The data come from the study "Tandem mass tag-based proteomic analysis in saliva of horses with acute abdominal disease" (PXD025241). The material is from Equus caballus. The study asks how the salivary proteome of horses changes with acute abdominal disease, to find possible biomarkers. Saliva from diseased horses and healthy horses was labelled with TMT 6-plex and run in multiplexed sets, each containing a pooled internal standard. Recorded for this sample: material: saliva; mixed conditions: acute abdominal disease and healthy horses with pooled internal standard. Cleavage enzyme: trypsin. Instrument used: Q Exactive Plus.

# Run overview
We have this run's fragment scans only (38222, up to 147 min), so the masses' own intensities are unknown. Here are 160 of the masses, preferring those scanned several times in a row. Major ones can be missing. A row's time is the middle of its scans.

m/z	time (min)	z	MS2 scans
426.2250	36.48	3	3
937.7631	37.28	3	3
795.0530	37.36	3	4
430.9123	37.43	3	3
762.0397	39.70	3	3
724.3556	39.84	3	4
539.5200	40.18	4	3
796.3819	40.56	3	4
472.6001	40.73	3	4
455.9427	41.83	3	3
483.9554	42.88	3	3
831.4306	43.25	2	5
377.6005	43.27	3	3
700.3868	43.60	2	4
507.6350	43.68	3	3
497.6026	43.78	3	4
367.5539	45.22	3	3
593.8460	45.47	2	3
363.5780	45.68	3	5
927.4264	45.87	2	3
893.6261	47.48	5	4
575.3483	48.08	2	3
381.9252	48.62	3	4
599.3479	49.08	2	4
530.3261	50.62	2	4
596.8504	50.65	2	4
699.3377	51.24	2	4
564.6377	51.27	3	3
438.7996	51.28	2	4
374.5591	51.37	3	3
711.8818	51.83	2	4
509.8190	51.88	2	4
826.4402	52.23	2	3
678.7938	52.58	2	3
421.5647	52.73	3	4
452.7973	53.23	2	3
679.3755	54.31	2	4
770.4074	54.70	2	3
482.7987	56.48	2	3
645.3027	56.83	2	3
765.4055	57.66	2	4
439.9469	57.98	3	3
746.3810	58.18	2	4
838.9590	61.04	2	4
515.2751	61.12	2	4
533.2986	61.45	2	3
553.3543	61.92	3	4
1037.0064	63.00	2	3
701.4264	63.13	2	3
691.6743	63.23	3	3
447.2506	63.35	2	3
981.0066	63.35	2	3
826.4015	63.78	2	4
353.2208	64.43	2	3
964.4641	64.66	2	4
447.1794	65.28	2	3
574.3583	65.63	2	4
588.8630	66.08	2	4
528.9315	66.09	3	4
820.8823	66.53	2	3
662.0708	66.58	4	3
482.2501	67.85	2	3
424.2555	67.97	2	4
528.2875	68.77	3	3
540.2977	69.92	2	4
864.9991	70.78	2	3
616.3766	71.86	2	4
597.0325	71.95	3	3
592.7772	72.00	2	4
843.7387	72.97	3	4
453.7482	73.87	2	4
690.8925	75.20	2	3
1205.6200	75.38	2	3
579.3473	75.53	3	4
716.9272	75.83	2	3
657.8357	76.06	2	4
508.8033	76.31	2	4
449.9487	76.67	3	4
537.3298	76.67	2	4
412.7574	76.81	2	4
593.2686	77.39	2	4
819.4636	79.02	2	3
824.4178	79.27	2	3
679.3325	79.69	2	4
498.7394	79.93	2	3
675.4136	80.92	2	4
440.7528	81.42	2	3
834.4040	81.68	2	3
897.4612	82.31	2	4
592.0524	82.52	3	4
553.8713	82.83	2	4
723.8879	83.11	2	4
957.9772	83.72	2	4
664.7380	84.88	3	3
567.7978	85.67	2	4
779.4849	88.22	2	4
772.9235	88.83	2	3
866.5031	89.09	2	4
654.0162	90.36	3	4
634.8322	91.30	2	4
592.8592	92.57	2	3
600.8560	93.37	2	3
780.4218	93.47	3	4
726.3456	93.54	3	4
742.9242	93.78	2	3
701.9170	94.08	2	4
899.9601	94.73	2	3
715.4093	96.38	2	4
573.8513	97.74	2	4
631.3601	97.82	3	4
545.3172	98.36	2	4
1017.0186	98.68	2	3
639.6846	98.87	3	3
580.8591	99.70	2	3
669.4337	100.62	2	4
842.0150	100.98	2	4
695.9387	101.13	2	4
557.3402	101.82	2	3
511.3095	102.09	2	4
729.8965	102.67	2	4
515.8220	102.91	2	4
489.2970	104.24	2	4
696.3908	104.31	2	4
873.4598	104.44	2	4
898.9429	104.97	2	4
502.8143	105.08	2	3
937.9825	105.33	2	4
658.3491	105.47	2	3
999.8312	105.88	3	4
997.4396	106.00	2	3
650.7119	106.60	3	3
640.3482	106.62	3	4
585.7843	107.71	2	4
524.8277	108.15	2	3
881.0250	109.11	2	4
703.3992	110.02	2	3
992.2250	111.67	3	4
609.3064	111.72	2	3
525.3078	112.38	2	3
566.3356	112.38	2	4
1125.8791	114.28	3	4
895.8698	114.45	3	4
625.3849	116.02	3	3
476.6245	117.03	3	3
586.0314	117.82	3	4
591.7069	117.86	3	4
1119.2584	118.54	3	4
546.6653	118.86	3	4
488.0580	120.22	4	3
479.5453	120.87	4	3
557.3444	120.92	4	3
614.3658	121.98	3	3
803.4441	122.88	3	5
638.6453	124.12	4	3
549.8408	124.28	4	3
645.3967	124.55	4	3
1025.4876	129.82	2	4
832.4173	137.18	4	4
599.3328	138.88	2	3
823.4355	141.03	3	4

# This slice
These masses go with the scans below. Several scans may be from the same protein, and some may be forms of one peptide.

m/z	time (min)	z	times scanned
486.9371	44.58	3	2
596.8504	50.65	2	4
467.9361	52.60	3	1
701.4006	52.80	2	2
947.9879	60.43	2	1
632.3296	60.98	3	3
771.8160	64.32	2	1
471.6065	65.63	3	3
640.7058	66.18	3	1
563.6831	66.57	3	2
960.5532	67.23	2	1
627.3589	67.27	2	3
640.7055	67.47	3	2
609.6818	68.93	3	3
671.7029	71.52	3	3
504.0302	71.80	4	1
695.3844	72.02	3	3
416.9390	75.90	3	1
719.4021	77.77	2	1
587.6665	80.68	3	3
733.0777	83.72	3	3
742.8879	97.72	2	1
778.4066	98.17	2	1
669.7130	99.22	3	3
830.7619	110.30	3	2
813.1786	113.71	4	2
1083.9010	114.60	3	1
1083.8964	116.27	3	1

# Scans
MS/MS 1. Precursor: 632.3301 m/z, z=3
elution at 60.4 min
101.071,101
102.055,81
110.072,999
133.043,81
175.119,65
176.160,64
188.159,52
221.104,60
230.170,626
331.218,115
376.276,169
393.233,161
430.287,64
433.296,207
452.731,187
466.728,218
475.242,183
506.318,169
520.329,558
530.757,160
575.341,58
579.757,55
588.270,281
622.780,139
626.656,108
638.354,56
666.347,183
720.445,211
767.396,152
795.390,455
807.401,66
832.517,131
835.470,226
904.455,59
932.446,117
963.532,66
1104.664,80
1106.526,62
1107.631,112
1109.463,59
Peptide: (+229.16)-YIC(+57.02)EHQDSISGK(+229.16)
Estimated confidence: firm, 99%
Runners-up: none
Source protein: Albumin (ALB, P35747)
Ions assigned: 101.071 = Imm-Q; 102.055 = Imm-E; 110.072 = Imm-H; 133.043 = Imm-C(cam); 230.170 = tag ion; 376.276 = y1; 393.233 = b1; 433.296 = y2; 466.728 = b5 2+; 506.318 = b2; 520.329 = y3; 530.757 = b6 2+; 579.757 = b7-NH3 2+; 588.270 = b7 2+; 622.780 = b8-H2O 2+; 626.656 = prec-NH3 3+; 638.354 = a3; 666.347 = b3; 720.445 = y5; 767.396 = a4; 795.390 = b4; 835.470 = y6; 904.455 = a5; 932.446 = b5; 963.532 = y7

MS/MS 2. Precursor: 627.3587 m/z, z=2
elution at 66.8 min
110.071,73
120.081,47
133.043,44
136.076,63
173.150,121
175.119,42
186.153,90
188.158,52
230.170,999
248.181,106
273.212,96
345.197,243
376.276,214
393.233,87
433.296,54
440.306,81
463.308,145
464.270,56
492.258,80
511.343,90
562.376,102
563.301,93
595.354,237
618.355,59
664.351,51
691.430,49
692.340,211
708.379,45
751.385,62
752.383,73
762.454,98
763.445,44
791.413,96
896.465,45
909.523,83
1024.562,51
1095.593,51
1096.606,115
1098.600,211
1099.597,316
Peptide: (+229.16)-DFAEVSK(+229.16)
Estimated confidence: firm, 99%
Runners-up: none
Source protein: Albumin (ALB, P35747)
Ions assigned: 120.081 = Imm-F; 230.170 = tag ion; 345.197 = b1; 376.276 = y1; 463.308 = y2; 464.270 = a2; 562.376 = y3; 563.301 = b3; 618.355 = prec-H2O 2+; 664.351 = a4; 692.340 = b4; 762.454 = y5; 791.413 = b5; 909.523 = y6

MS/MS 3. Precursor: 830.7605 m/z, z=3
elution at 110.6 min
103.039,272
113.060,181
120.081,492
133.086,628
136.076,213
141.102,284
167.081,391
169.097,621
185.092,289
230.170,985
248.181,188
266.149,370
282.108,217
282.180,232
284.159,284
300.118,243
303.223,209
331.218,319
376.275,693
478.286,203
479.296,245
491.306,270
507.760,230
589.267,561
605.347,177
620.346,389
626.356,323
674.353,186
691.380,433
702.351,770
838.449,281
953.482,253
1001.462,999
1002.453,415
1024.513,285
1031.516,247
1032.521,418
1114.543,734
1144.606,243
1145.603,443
Peptide: (+229.16)-EDDLPSDLPALAADFAEDK(+229.16)
Estimated confidence: firm, 99%
Runners-up: none
Source protein: Albumin (ALB, P35747)
Ions assigned: 120.081 = Imm-F; 141.102 = internal PA-CO; 167.081 = internal PS-H2O; 169.097 = internal PA; 185.092 = internal PS; 230.170 = tag ion; 282.108 = internal PSD-H2O; 282.180 = internal LPA; 300.118 = internal PSD; 331.218 = a1; 376.275 = y1; 491.306 = y2; 589.267 = b3; 620.346 = y3; 674.353 = y4-NH3; 691.380 = y4; 702.351 = b4; 838.449 = y5; 953.482 = y6; 1001.462 = b7; 1024.513 = y7; 1114.543 = b8

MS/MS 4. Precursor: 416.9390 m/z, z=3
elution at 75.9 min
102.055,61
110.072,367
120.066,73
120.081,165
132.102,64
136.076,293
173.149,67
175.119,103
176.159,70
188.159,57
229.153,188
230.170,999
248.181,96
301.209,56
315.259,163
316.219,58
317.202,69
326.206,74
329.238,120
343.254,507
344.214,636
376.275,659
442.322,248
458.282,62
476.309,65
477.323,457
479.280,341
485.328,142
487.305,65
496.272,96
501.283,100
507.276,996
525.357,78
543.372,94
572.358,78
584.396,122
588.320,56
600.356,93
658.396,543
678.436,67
Peptide: (+229.16)-IVTDLTK(+229.16) selected as M+1
Estimated confidence: tentative, 50%
Runners-up: (+229.16)-LVTDLTK(+229.16) selected as M+1 - tentative, 50%
Mass alone cannot separate the I and L versions.
Source protein: Albumin (ALB, P35747)
Ions assigned under the best match: 230.170 = tag ion; 315.259 = a1; 343.254 = b1; 344.214 = y4-H2O 2+; 376.275 = y1; 442.322 = b2; 477.323 = y2; 525.357 = b3-H2O; 543.372 = b3; 658.396 = b4

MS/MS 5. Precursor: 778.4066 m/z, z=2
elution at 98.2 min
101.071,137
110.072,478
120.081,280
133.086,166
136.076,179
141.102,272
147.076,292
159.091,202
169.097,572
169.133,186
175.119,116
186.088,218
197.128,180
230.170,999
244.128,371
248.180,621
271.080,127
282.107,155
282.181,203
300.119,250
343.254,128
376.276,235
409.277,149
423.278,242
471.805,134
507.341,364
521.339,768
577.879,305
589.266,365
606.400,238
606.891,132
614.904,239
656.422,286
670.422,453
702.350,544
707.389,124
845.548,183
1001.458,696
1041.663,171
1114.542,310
Relative to scan 3, this peptide measures about 934.46 Da lighter. Recurring here: that scan's b3, b4, b7 and b8.
Peptide: (+229.16)-EDDLPSDLPALAA
Estimated confidence: tentative, 60%
Runners-up: none
Source protein: Albumin (ALB, P35747), if the peptide is right
Ions assigned: 230.170 = tag ion; 589.266 = b3; 702.350 = b4; 1001.458 = b7; 1114.542 = b8

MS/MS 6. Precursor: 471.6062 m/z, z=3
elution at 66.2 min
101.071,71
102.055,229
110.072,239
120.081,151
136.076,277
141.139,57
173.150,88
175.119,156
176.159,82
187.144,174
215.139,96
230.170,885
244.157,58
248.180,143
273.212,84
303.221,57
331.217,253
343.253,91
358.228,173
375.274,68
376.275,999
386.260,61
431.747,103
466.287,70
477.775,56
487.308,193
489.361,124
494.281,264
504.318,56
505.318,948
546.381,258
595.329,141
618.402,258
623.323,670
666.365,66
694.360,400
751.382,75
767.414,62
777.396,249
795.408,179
Peptide: (+229.16)-TYEATLEK(+229.16)
Estimated confidence: firm, 99%
Runners-up: none
Source protein: Albumin (ALB, P35747)
Ions assigned: 102.055 = Imm-E; 136.076 = Imm-Y; 187.144 = internal TL-CO; 215.139 = internal TL; 230.170 = tag ion; 244.157 = y2-H2O 2+; 303.221 = a1; 331.217 = b1; 376.275 = y1; 466.287 = a2; 487.308 = y2-H2O; 494.281 = b2; 505.318 = y2; 595.329 = a3; 618.402 = y3; 623.323 = b3; 666.365 = a4; 694.360 = b4; 767.414 = a5; 777.396 = b5-H2O; 795.408 = b5

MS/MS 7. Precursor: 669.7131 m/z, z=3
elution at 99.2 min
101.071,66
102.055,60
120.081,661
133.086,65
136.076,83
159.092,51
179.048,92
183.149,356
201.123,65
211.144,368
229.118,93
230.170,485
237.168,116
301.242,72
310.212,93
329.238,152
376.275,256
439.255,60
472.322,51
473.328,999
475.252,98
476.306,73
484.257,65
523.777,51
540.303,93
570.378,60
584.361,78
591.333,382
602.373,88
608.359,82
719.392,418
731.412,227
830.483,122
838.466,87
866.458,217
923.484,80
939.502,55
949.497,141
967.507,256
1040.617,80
Peptide: (+229.16)-VFDQFTPLVEEPK(+229.16)
Estimated confidence: firm, 99%
Runners-up: none
Source protein: Albumin (ALB, P35747)
Ions assigned: 101.071 = Imm-Q; 102.055 = Imm-E; 120.081 = Imm-F; 183.149 = internal PL-CO; 201.123 = internal VE-CO; 211.144 = internal PL; 229.118 = internal VE; 230.170 = tag ion; 237.168 = y2 2+; 301.242 = a1; 310.212 = internal PLV; 329.238 = b1; 376.275 = y1; 439.255 = internal PLVE; 473.328 = y2; 476.306 = b2; 584.361 = y3-H2O; 591.333 = b3; 602.373 = y3; 719.392 = b4; 731.412 = y4; 830.483 = y5; 838.466 = a5; 866.458 = b5; 949.497 = b6-H2O; 967.507 = b6; 1040.617 = y7

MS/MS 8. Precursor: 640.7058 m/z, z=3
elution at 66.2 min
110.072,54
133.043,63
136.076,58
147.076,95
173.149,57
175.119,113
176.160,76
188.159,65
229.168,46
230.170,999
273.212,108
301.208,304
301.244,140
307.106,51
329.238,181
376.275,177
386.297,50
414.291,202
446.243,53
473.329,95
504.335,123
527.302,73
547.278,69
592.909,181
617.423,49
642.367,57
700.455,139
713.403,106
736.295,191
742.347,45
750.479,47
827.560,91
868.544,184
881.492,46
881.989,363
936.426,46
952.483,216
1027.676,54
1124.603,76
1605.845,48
Peptide: (+229.16)-AC(+57.02)C(+57.02)DK(+229.16)PLLQK(+229.16)
Estimated confidence: firm, 99%
Runners-up: none
Source protein: Albumin (ALB, P35747)
Ions assigned: 133.043 = Imm-C(cam); 230.170 = tag ion; 273.212 = a1; 301.208 = b1; 376.275 = y1; 504.335 = y2; 547.278 = b5 2+; 592.909 = y6 2+; 617.423 = y3; 736.295 = b4; 827.560 = y5

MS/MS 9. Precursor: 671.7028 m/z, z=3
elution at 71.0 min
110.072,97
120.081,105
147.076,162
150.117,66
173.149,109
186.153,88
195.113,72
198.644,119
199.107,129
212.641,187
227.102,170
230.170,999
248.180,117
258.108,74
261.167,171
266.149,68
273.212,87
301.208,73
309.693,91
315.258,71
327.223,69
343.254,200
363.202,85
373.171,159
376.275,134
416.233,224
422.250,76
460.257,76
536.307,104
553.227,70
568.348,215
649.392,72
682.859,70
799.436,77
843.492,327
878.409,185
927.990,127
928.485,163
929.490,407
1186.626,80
Peptide: (+229.16)-ADFAEDK(+229.16)EIC(+57.02)K(+229.16)
Estimated confidence: firm, 99%
Runners-up: none
Source protein: Albumin (ALB, P35747)
Ions assigned: 120.081 = Imm-F; 230.170 = tag ion; 273.212 = a1; 301.208 = b1; 376.275 = y1; 416.233 = b2; 536.307 = y2; 568.348 = y5 2+; 649.392 = y3; 682.859 = b8 2+; 799.436 = y9 2+; 878.409 = b6

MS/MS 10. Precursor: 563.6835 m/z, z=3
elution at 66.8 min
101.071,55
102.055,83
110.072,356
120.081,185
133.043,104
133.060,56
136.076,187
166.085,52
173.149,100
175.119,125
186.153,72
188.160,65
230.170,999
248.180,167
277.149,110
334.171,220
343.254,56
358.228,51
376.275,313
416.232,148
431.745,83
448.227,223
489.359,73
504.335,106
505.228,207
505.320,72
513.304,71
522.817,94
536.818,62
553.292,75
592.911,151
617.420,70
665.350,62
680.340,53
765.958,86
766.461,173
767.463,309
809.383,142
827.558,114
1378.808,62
Compared with scan 8, this peptide measures about 231.07 Da lighter. Recurring here: that scan's y1, y2, y3, y5 and y6 2+. Shifted by that mass, divided by the ion's charge: scan 8's b4 to 505.228 (b2 here), b5 2+ to 431.745 (b3 2+ here).
Peptide: (+229.16)-C(+57.02)DK(+229.16)PLLQK(+229.16)
Estimated confidence: firm, 99%
Runners-up: none
Source protein: Albumin (ALB, P35747)
Ions assigned: 101.071 = Imm-Q; 133.043 = Imm-C(cam); 230.170 = tag ion; 376.275 = y1; 431.745 = b3 2+; 504.335 = y2; 505.228 = b2; 536.818 = b5 2+; 592.911 = y6 2+; 617.420 = y3; 827.558 = y5

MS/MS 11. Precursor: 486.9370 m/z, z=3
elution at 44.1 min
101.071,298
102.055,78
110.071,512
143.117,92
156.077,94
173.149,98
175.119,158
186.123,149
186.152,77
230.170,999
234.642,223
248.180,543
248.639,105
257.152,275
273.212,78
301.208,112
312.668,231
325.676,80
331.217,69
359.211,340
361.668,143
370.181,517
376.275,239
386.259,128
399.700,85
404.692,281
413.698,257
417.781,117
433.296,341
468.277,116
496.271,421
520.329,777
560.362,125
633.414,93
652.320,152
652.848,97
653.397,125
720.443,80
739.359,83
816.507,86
Relative to scan 1, this peptide measures about 436.18 Da lighter. The peaks in common include that scan's y1, y2, y3 and y5. Shifted by that mass, divided by the ion's charge: that scan's b4 to 359.211 (b1 here), b5 to 496.271 (b2 here), b5 2+ to 248.639 (b2 2+ here), b6 2+ to 312.668 (b3 2+ here), b7 2+ to 370.181 (b4 2+ here).
Peptide: (+229.16)-EHQDSISGK(+229.16)
Estimated confidence: firm, 99%
Runners-up: none
Source protein: Albumin (ALB, P35747)
Ions assigned: 101.071 = Imm-Q; 102.055 = Imm-E; 110.071 = Imm-H; 230.170 = tag ion; 248.639 = b2 2+; 312.668 = b3 2+; 331.217 = a1; 359.211 = b1; 361.668 = b4-NH3 2+; 370.181 = b4 2+; 376.275 = y1; 404.692 = b5-H2O 2+; 413.698 = b5 2+; 433.296 = y2; 468.277 = a2; 496.271 = b2; 520.329 = y3; 633.414 = y4; 720.443 = y5; 739.359 = b4

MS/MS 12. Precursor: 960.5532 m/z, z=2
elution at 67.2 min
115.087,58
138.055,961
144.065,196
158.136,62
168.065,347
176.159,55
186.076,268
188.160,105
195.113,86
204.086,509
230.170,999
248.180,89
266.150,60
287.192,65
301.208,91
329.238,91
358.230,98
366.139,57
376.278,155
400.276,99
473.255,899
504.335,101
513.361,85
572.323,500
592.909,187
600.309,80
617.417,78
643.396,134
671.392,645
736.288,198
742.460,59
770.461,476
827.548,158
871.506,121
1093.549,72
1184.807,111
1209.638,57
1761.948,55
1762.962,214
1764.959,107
Same neutral mass as scan 8, in a different charge state. Shared peaks include scan 8's b1, b4, y1, y2, y3, y5 and y6 2+.
Peptide: (+229.16)-AC(+57.02)C(+57.02)DK(+229.16)PLLQK(+229.16)
Estimated confidence: good, 90%
Runners-up: none
Source protein: Albumin (ALB, P35747)
Ions assigned: 230.170 = tag ion; 301.208 = b1; 376.278 = y1; 504.335 = y2; 592.909 = y6 2+; 617.417 = y3; 736.288 = b4; 827.548 = y5; 1093.549 = b5; 1184.807 = y6

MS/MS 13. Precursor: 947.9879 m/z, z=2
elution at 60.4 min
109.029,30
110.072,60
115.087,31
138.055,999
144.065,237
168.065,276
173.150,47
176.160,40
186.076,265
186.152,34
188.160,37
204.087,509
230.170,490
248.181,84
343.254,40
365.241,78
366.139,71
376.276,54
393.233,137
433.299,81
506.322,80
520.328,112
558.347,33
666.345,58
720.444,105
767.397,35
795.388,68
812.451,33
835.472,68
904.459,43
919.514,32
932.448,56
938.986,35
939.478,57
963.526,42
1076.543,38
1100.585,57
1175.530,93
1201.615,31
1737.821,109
Same neutral mass as scan 1, in a different charge state and at about the same time. Recurring here: that scan's b4, b5, y1, y2, y3, y5, y6 and y7.
Peptide: (+229.16)-YIC(+57.02)EHQDSISGK(+229.16)
Estimated confidence: firm, 99%
Runners-up: none
Source protein: Albumin (ALB, P35747)
Ions assigned: 110.072 = Imm-H; 230.170 = tag ion; 365.241 = a1; 376.276 = y1; 393.233 = b1; 433.299 = y2; 506.322 = b2; 520.328 = y3; 666.345 = b3; 720.444 = y5; 767.397 = a4; 795.388 = b4; 835.472 = y6; 904.459 = a5; 932.448 = b5; 938.986 = prec-H2O 2+; 939.478 = prec-NH3 2+; 963.526 = y7; 1100.585 = y8; 1175.530 = b7

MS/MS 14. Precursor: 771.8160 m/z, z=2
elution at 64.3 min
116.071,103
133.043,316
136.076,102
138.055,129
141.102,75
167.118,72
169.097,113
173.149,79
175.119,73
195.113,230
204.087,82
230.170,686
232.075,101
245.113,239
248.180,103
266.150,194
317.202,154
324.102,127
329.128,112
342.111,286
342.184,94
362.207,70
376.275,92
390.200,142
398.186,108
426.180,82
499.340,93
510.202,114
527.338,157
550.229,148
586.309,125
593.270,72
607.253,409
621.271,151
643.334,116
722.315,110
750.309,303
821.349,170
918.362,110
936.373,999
Peptide: (+229.16)-C(+57.02)C(+57.02)AEADPPAC(+57.02)Y
Estimated confidence: firm, 99%
Runners-up: none
Source protein: Albumin (ALB, P35747)
Ions assigned: 133.043 = Imm-C(cam); 136.076 = Imm-Y; 141.102 = internal PA-CO; 167.118 = internal PP-CO; 169.097 = internal PA; 195.113 = internal PP; 230.170 = tag ion; 232.075 = internal C(+57.02)A; 266.150 = internal PPA; 324.102 = y2-H2O; 329.128 = internal PAC(+57.02); 342.111 = y2; 362.207 = a1; 390.200 = b1; 426.180 = internal PPAC(+57.02); 510.202 = y4; 550.229 = b2; 593.270 = a3; 607.253 = y5; 621.271 = b3; 722.315 = a4; 750.309 = b4; 821.349 = b5; 918.362 = b6-H2O; 936.373 = b6

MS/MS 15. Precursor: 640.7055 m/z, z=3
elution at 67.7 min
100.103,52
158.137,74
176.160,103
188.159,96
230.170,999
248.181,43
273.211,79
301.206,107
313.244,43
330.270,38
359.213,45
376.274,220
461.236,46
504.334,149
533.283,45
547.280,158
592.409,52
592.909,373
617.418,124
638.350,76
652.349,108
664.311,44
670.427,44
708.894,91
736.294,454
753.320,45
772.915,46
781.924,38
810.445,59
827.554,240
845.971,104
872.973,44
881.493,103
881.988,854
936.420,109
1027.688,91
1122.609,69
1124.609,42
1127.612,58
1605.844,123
Same precursor as scan 8, but 2 min later. Recurring here: that scan's b1, b4, b5 2+, y1, y2, y3, y5 and y6 2+.
Peptide: (+229.16)-AC(+57.02)C(+57.02)DK(+229.16)PLLQK(+229.16)
Estimated confidence: firm, 99%
Runners-up: none
Source protein: Albumin (ALB, P35747)
Ions assigned: 230.170 = tag ion; 273.211 = a1; 301.206 = b1; 376.274 = y1; 461.236 = b2; 504.334 = y2; 547.280 = b5 2+; 592.909 = y6 2+; 617.418 = y3; 652.349 = b7 2+; 708.894 = b8 2+; 736.294 = b4; 772.915 = b9 2+; 810.445 = y9 2+; 827.554 = y5

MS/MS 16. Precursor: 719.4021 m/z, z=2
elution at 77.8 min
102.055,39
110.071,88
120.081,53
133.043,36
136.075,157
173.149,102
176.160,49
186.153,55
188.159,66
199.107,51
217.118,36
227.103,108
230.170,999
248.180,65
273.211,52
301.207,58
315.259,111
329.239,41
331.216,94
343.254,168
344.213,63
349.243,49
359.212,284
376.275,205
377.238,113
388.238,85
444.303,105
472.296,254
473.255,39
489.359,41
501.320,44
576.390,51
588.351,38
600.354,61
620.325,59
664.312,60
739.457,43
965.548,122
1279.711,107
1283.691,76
Peptide: (+229.16)-LAADFAEDK(+229.16)
Estimated confidence: tentative, 50%
Runners-up: none
Source protein: Albumin (ALB, P35747), if the peptide is right
Ions assigned: 102.055 = Imm-E; 120.081 = Imm-F; 230.170 = tag ion; 315.259 = a1; 343.254 = b1; 376.275 = y1; 600.354 = b4

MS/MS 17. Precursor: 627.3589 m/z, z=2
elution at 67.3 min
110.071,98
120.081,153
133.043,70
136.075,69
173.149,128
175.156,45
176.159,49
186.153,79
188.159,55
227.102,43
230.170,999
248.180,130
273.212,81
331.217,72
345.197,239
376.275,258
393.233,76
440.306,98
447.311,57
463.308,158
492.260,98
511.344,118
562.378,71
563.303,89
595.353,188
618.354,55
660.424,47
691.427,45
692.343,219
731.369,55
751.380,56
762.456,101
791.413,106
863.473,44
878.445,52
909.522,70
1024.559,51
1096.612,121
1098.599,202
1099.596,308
The same precursor as scan 2. Shared peaks include that scan's b3, b4, b5, y1, y2, y3, y5 and y6.
Peptide: (+229.16)-DFAEVSK(+229.16)
Estimated confidence: firm, 99%
Runners-up: none
Source protein: Albumin (ALB, P35747)
Ions assigned: 120.081 = Imm-F; 230.170 = tag ion; 345.197 = b1; 376.275 = y1; 463.308 = y2; 492.260 = b2; 562.378 = y3; 563.303 = b3; 618.354 = prec-H2O 2+; 692.343 = b4; 762.456 = y5; 791.413 = b5; 878.445 = b6; 909.522 = y6

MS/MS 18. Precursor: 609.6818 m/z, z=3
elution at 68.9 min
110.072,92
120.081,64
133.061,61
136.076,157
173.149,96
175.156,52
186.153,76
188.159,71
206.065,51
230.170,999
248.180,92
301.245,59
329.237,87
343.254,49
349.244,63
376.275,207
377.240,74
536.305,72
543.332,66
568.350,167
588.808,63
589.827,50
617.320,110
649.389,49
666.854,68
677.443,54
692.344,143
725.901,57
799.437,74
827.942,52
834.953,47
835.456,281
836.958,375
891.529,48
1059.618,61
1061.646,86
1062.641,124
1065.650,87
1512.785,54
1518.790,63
Compared with scan 9, the neutral mass is about 186.06 Da lighter. Recurring here: that scan's y1, y2, y3 and y5 2+. Shifted by that mass, divided by the ion's charge: that scan's b6 to 692.344 (b4 here), b8 2+ to 589.827 (b6 2+ here).
Peptide: (+229.16)-FAEDK(+229.16)EIC(+57.02)K(+229.16)
Estimated confidence: firm, 99%
Runners-up: none
Source protein: Albumin (ALB, P35747)
Ions assigned: 120.081 = Imm-F; 230.170 = tag ion; 349.244 = a1; 376.275 = y1; 377.240 = b1; 536.305 = y2; 568.350 = y5 2+; 589.827 = b6 2+; 649.389 = y3; 692.344 = b4; 725.901 = y8 2+

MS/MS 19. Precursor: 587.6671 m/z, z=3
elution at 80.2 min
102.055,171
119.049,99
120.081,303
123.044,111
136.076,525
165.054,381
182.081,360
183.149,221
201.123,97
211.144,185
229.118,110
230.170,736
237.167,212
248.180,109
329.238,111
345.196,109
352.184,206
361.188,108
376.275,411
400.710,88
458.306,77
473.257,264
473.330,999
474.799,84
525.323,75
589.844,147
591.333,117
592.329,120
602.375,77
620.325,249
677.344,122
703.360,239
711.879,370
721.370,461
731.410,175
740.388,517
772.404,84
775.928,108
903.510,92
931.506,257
Against scan 7, the neutral mass is about 246.14 Da lighter. The peaks in common include that scan's y1, y2, y2 2+, y3 and y4. Moved by the same mass: scan 7's b3 to 345.196 (b1 here), b4 to 473.257 (b2 here), b5 to 620.325 (b3 here), b6 to 721.370 (b4 here).
Peptide: (+229.16)-DQFTPLVEEPK(+229.16)
Estimated confidence: firm, 99%
Runners-up: none
Source protein: Albumin (ALB, P35747)
Ions assigned: 102.055 = Imm-E; 120.081 = Imm-F; 183.149 = internal PL-CO; 201.123 = internal VE-CO; 211.144 = internal PL; 229.118 = internal VE; 230.170 = tag ion; 237.167 = y2 2+; 345.196 = b1; 376.275 = y1; 473.257 = b2; 473.330 = y2; 592.329 = a3; 602.375 = y3; 620.325 = b3; 703.360 = b4-H2O; 721.370 = b4; 731.410 = y4; 903.510 = a6; 931.506 = b6

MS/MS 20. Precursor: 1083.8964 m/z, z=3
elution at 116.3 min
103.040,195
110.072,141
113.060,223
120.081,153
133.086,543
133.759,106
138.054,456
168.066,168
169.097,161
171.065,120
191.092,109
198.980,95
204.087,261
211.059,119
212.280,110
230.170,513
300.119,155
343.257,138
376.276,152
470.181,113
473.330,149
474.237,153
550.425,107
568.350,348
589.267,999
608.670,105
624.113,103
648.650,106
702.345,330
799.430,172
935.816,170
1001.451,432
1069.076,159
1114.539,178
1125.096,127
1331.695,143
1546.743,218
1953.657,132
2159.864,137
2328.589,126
Against scan 3, the neutral mass is about 759.41 Da heavier. Recurring here: scan 3's b3, b4, b7, b8 and y1.
Peptide: (+229.16)-EDDLPSDLPALAADFAEDK(+229.16)EIC(+57.02)K(+229.16)
Estimated confidence: good, 90%
Runners-up: none
Source protein: Albumin (ALB, P35747)
Ions assigned: 120.081 = Imm-F; 230.170 = tag ion; 300.119 = internal PSD; 376.276 = y1; 474.237 = b2; 568.350 = y5 2+; 589.267 = b3; 702.345 = b4; 799.430 = y9 2+; 1001.451 = b7; 1114.539 = b8; 1125.096 = y16 2+

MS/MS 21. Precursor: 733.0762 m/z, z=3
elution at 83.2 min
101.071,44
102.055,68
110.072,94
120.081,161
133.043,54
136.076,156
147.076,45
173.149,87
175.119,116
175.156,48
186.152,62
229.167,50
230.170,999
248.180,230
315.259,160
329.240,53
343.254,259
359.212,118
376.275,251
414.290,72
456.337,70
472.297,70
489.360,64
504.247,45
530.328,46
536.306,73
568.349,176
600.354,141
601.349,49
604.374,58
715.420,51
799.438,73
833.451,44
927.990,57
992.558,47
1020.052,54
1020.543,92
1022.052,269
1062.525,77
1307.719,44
Against scan 9, the neutral mass is about 184.12 Da heavier. Recurring here: that scan's y1, y2, y5 2+ and y9 2+. Shifted by that mass: scan 9's b2 to 600.354 (b4 here), b6 to 1062.525 (b8 here).
Peptide: (+229.16)-LAADFAEDK(+229.16)EIC(+57.02)K(+229.16)
Estimated confidence: firm, 99%
Runners-up: none
Source protein: Albumin (ALB, P35747)
Ions assigned: 102.055 = Imm-E; 120.081 = Imm-F; 133.043 = Imm-C(cam); 230.170 = tag ion; 315.259 = a1; 343.254 = b1; 376.275 = y1; 414.290 = b2; 536.306 = y2; 568.349 = y5 2+; 600.354 = b4; 715.420 = internal DK(+229.16)EI; 799.438 = y9 2+; 927.990 = y12 2+; 1062.525 = b8

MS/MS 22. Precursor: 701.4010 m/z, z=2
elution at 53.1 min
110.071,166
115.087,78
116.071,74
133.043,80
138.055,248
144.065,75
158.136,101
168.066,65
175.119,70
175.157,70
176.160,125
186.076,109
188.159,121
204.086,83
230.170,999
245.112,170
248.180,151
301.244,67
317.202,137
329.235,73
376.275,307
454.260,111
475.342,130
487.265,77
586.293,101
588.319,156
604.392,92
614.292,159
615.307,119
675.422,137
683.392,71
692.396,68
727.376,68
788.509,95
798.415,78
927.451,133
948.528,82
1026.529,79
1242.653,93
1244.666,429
Peptide: (+229.16)-SHC(+57.02)IAEVK(+229.16)
Estimated confidence: firm, 99%
Runners-up: none
Source protein: Albumin (ALB, P35747)
Ions assigned: 110.071 = Imm-H; 133.043 = Imm-C(cam); 230.170 = tag ion; 317.202 = b1; 376.275 = y1; 454.260 = b2; 475.342 = y2; 586.293 = a3; 604.392 = y3; 614.292 = b3; 675.422 = y4; 692.396 = prec-H2O 2+; 727.376 = b4; 788.509 = y5; 798.415 = b5; 927.451 = b6; 948.528 = y6; 1026.529 = b7

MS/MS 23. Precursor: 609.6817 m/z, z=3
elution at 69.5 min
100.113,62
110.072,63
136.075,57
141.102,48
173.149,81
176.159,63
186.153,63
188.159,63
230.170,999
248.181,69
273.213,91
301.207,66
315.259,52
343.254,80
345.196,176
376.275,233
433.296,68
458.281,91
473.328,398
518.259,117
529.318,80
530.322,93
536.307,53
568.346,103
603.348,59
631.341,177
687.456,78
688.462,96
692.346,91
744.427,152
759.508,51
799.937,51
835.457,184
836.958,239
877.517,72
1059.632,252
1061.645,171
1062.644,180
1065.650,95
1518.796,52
The same precursor as scan 18. The peaks in common include scan 18's b4, y1, y2 and y5 2+.
Peptide: (+229.16)-FAEDK(+229.16)EIC(+57.02)K(+229.16)
Estimated confidence: fair, 65%
Runners-up: none
Source protein: Albumin (ALB, P35747), if the peptide is right
Ions assigned: 230.170 = tag ion; 376.275 = y1; 536.307 = y2; 568.346 = y5 2+; 692.346 = b4

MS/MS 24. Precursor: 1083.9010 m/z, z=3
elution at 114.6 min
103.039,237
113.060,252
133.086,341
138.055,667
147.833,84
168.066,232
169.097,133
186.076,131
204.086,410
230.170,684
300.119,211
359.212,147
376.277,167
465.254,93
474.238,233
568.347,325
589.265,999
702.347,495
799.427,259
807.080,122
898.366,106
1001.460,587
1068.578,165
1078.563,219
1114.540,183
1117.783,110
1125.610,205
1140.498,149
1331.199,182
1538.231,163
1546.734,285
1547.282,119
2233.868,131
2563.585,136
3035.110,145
Same precursor as scan 20, but 2 min earlier. The peaks in common include scan 20's b2, b3, b4, b7, b8, y1, y5 2+ and y9 2+.
Peptide: (+229.16)-EDDLPSDLPALAADFAEDK(+229.16)EIC(+57.02)K(+229.16)
Estimated confidence: good, 90%
Runners-up: none
Source protein: Albumin (ALB, P35747)
Ions assigned: 169.097 = internal PA; 230.170 = tag ion; 300.119 = internal PSD; 359.212 = b1; 376.277 = y1; 474.238 = b2; 568.347 = y5 2+; 589.265 = b3; 702.347 = b4; 799.427 = y9 2+; 1001.460 = b7; 1068.578 = y15 2+; 1114.540 = b8; 1331.199 = y20 2+

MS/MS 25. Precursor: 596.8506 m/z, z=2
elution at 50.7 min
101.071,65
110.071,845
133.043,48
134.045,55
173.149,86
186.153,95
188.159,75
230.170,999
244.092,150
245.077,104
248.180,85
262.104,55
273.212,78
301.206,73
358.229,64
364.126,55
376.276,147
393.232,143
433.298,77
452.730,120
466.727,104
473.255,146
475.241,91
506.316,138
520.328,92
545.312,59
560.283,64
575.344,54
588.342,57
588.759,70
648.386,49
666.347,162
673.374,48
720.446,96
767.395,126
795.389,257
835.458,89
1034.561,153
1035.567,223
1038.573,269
Against scan 11, this peptide measures about 266.10 Da lighter. The peaks in common include that scan's y1, y2, y3 and y5. Moved by the same mass: that scan's b4 to 473.255 (b2 here).
Peptide: (+229.16)-QDSISGK(+229.16)
Estimated confidence: firm, 98%
Runners-up: none
Source protein: Albumin (ALB, P35747)
Ions assigned: 101.071 = Imm-Q; 230.170 = tag ion; 358.229 = b1; 376.276 = y1; 433.298 = y2; 473.255 = b2; 520.328 = y3; 560.283 = b3; 588.342 = prec-NH3 2+; 673.374 = b4; 720.446 = y5

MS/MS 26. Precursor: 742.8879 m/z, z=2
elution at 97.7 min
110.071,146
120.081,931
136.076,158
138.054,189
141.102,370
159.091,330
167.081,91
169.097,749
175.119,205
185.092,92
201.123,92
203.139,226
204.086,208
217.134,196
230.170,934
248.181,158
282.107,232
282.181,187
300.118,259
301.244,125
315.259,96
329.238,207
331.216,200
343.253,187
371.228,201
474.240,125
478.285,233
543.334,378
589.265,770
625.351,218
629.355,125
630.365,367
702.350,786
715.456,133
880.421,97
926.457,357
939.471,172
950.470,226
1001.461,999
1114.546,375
Relative to scan 3, the neutral mass is about 1005.50 Da lighter. The peaks in common include scan 3's b3, b4, b7 and b8.
Peptide: (+229.16)-EDDLPSDLPALA
Estimated confidence: firm, 99%
Runners-up: none
Source protein: Albumin (ALB, P35747)
Ions assigned: 203.139 = y2; 230.170 = tag ion; 282.107 = internal PSD-H2O; 282.181 = internal LPA; 300.118 = internal PSD; 331.216 = a1; 371.228 = y4; 474.240 = b2; 589.265 = b3; 702.350 = b4; 1001.461 = b7; 1114.546 = b8

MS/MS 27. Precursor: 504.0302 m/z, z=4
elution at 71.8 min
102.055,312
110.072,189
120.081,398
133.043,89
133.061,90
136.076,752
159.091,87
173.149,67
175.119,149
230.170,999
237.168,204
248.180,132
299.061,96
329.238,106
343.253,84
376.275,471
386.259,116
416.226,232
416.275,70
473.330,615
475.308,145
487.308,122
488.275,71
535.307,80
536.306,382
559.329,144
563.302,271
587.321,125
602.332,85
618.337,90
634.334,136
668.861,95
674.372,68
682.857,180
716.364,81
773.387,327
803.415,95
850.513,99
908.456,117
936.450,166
Same neutral mass as scan 9, at another charge. Recurring here: that scan's b8 2+, y1 and y2.
Peptide: (+229.16)-ADFAEDK(+229.16)EIC(+57.02)K(+229.16)
Estimated confidence: firm, 99%
Runners-up: none
Source protein: Albumin (ALB, P35747)
Ions assigned: 102.055 = Imm-E; 120.081 = Imm-F; 133.043 = Imm-C(cam); 230.170 = tag ion; 376.275 = y1; 535.307 = a3; 536.306 = y2; 563.302 = b3; 602.332 = internal EDK(+229.16); 618.337 = b7 2+; 634.334 = b4; 682.857 = b8 2+

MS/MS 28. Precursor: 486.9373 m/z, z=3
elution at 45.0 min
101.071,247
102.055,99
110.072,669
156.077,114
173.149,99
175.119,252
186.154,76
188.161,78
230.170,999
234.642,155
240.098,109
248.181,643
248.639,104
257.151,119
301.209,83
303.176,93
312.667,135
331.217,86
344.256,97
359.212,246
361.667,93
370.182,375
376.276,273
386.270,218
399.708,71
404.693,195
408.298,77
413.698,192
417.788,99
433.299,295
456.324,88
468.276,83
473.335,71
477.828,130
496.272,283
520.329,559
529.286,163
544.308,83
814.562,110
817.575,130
The same precursor as scan 11. Recurring here: scan 11's b2, b2 2+, b3 2+, b4 2+, b5 2+, y1, y2 and y3.
Peptide: (+229.16)-EHQDSISGK(+229.16)
Estimated confidence: firm, 99%
Runners-up: none
Source protein: Albumin (ALB, P35747)
Ions assigned: 101.071 = Imm-Q; 102.055 = Imm-E; 110.072 = Imm-H; 230.170 = tag ion; 248.639 = b2 2+; 312.667 = b3 2+; 331.217 = a1; 359.212 = b1; 361.667 = b4-NH3 2+; 370.182 = b4 2+; 376.276 = y1; 404.693 = b5-H2O 2+; 413.698 = b5 2+; 433.299 = y2; 468.276 = a2; 496.272 = b2; 520.329 = y3

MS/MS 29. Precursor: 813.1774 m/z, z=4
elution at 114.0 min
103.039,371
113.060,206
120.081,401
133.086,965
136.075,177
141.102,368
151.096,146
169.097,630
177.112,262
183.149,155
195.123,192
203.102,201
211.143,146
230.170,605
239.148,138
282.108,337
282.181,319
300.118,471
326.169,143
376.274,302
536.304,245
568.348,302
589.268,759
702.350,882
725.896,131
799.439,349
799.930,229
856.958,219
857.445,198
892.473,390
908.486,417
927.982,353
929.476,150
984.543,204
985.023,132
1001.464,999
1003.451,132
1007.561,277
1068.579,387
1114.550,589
Same neutral mass as scan 24, in a different charge state. Shared peaks include scan 24's b3, b4, b7, b8, y1, y5 2+, y9 2+ and y15 2+.
Peptide: (+229.16)-EDDLPSDLPALAADFAEDK(+229.16)EIC(+57.02)K(+229.16)
Estimated confidence: firm, 99%
Runners-up: none
Source protein: Albumin (ALB, P35747)
Ions assigned: 120.081 = Imm-F; 141.102 = internal PA-CO; 169.097 = internal PA; 183.149 = internal LP-CO; 211.143 = internal LP; 230.170 = tag ion; 282.108 = internal PSD-H2O; 282.181 = internal LPA; 300.118 = internal PSD; 326.169 = internal DLP; 376.274 = y1; 536.304 = y2; 568.348 = y5 2+; 589.268 = b3; 702.350 = b4; 725.896 = y8 2+; 799.439 = y9 2+; 856.958 = y10 2+; 892.473 = y11 2+; 927.982 = y12 2+; 984.543 = y13 2+; 1001.464 = b7; 1068.579 = y15 2+; 1114.550 = b8

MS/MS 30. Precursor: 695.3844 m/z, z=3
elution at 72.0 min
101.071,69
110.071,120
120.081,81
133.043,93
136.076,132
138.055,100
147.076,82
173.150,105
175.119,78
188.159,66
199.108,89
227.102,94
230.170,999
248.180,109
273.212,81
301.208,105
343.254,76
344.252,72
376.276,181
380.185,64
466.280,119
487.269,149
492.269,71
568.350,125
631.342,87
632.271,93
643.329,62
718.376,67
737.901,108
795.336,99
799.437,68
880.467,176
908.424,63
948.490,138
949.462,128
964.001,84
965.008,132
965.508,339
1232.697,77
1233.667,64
Compared with scan 9, the neutral mass is about 71.04 Da heavier. Recurring here: that scan's b1, y1, y5 2+ and y9 2+. Shifted by that mass, divided by the ion's charge: scan 9's b2 to 487.269 (b3 here), b8 2+ to 718.376 (b9 2+ here).
Peptide: (+229.16)-AADFAEDK(+229.16)EIC(+57.02)K(+229.16)
Estimated confidence: fair, 65%
Runners-up: none
Source protein: Albumin (ALB, P35747), if the peptide is right
Ions assigned: 120.081 = Imm-F; 133.043 = Imm-C(cam); 230.170 = tag ion; 273.212 = a1; 301.208 = b1; 344.252 = a2; 376.276 = y1; 487.269 = b3; 568.350 = y5 2+; 718.376 = b9 2+; 799.437 = y9 2+; 1232.697 = y6-H2O

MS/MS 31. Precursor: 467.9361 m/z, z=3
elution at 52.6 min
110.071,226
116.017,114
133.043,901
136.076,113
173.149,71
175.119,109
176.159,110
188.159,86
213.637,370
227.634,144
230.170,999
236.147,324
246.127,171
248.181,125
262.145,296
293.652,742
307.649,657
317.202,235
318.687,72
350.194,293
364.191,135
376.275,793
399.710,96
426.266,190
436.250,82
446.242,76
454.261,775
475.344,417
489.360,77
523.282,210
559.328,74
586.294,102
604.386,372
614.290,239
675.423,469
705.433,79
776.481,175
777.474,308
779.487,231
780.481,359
The same neutral mass as scan 22, in a different charge state. The peaks in common include that scan's b1, b2, b3, y1, y2, y3 and y4.
Peptide: (+229.16)-SHC(+57.02)IAEVK(+229.16)
Estimated confidence: firm, 99%
Runners-up: none
Source protein: Albumin (ALB, P35747)
Ions assigned: 110.071 = Imm-H; 133.043 = Imm-C(cam); 227.634 = b2 2+; 230.170 = tag ion; 307.649 = b3 2+; 317.202 = b1; 364.191 = b4 2+; 376.275 = y1; 399.710 = b5 2+; 426.266 = a2; 436.250 = b2-H2O; 454.261 = b2; 475.344 = y2; 586.294 = a3; 604.386 = y3; 614.290 = b3; 675.423 = y4

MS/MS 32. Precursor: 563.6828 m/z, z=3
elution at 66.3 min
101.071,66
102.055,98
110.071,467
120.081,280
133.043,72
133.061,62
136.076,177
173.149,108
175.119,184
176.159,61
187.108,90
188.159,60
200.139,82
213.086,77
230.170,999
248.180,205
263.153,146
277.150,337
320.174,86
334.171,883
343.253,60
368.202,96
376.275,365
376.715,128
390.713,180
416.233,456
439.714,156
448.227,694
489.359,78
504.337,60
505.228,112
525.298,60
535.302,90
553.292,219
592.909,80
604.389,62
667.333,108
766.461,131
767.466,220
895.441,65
Peptide: (+229.16)-C(+57.02)DK(+229.16)PLLQK(+229.16)
Estimated confidence: tentative, 40%
Runners-up: none
Source protein: Albumin (ALB, P35747), if the peptide is right
Ions assigned: 101.071 = Imm-Q; 133.043 = Imm-C(cam); 230.170 = tag ion; 376.275 = y1; 504.337 = y2; 505.228 = b2; 592.909 = y6 2+

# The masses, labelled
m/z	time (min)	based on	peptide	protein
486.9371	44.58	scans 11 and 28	(+229.16)-EHQDSISGK(+229.16)	ALB
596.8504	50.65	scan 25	(+229.16)-QDSISGK(+229.16)	ALB
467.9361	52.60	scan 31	(+229.16)-SHC(+57.02)IAEVK(+229.16)	ALB
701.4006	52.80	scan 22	(+229.16)-SHC(+57.02)IAEVK(+229.16)	ALB
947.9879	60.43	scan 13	(+229.16)-YIC(+57.02)EHQDSISGK(+229.16)	ALB
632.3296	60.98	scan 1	(+229.16)-YIC(+57.02)EHQDSISGK(+229.16)	ALB
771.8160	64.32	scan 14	(+229.16)-C(+57.02)C(+57.02)AEADPPAC(+57.02)Y	ALB
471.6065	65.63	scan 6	(+229.16)-TYEATLEK(+229.16)	ALB
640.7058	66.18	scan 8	(+229.16)-AC(+57.02)C(+57.02)DK(+229.16)PLLQK(+229.16)	ALB
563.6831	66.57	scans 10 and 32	(+229.16)-C(+57.02)DK(+229.16)PLLQK(+229.16)	ALB
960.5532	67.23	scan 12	(+229.16)-AC(+57.02)C(+57.02)DK(+229.16)PLLQK(+229.16)	ALB
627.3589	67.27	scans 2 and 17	(+229.16)-DFAEVSK(+229.16)	ALB
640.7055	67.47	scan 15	(+229.16)-AC(+57.02)C(+57.02)DK(+229.16)PLLQK(+229.16)	ALB
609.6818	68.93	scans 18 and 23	(+229.16)-FAEDK(+229.16)EIC(+57.02)K(+229.16)	ALB
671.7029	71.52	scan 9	(+229.16)-ADFAEDK(+229.16)EIC(+57.02)K(+229.16)	ALB
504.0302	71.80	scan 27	(+229.16)-ADFAEDK(+229.16)EIC(+57.02)K(+229.16)	ALB
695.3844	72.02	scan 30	(+229.16)-AADFAEDK(+229.16)EIC(+57.02)K(+229.16) (uncertain)	ALB, if the peptide is right
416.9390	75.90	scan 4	(+229.16)-IVTDLTK(+229.16) selected as M+1 (I or L uncertain)	ALB
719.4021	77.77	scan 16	(+229.16)-LAADFAEDK(+229.16) (uncertain)	ALB, if the peptide is right
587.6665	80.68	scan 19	(+229.16)-DQFTPLVEEPK(+229.16)	ALB
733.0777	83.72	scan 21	(+229.16)-LAADFAEDK(+229.16)EIC(+57.02)K(+229.16)	ALB
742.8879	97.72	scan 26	(+229.16)-EDDLPSDLPALA	ALB
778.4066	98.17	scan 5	(+229.16)-EDDLPSDLPALAA (uncertain)	ALB, if the peptide is right
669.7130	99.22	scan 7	(+229.16)-VFDQFTPLVEEPK(+229.16)	ALB
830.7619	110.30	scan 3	(+229.16)-EDDLPSDLPALAADFAEDK(+229.16)	ALB
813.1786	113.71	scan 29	(+229.16)-EDDLPSDLPALAADFAEDK(+229.16)EIC(+57.02)K(+229.16)	ALB
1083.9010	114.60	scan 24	(+229.16)-EDDLPSDLPALAADFAEDK(+229.16)EIC(+57.02)K(+229.16)	ALB
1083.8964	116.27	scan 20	(+229.16)-EDDLPSDLPALAADFAEDK(+229.16)EIC(+57.02)K(+229.16)	ALB

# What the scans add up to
- Scans 1, 2, 3, 4, 6, 7, 8, 9, 10, 11, 12, 13, 14, 15, 17, 18, 19, 20, 21, 22, 24, 25, 26, 27, 28, 29 and 31: 18 peptides of Albumin (ALB, P35747). These scans cover residues 250-263, 286-297, 300-340, 375-393 and 396-408 of its 607 residues. Scans 5, 16, 23, 30 and 32 may belong here too.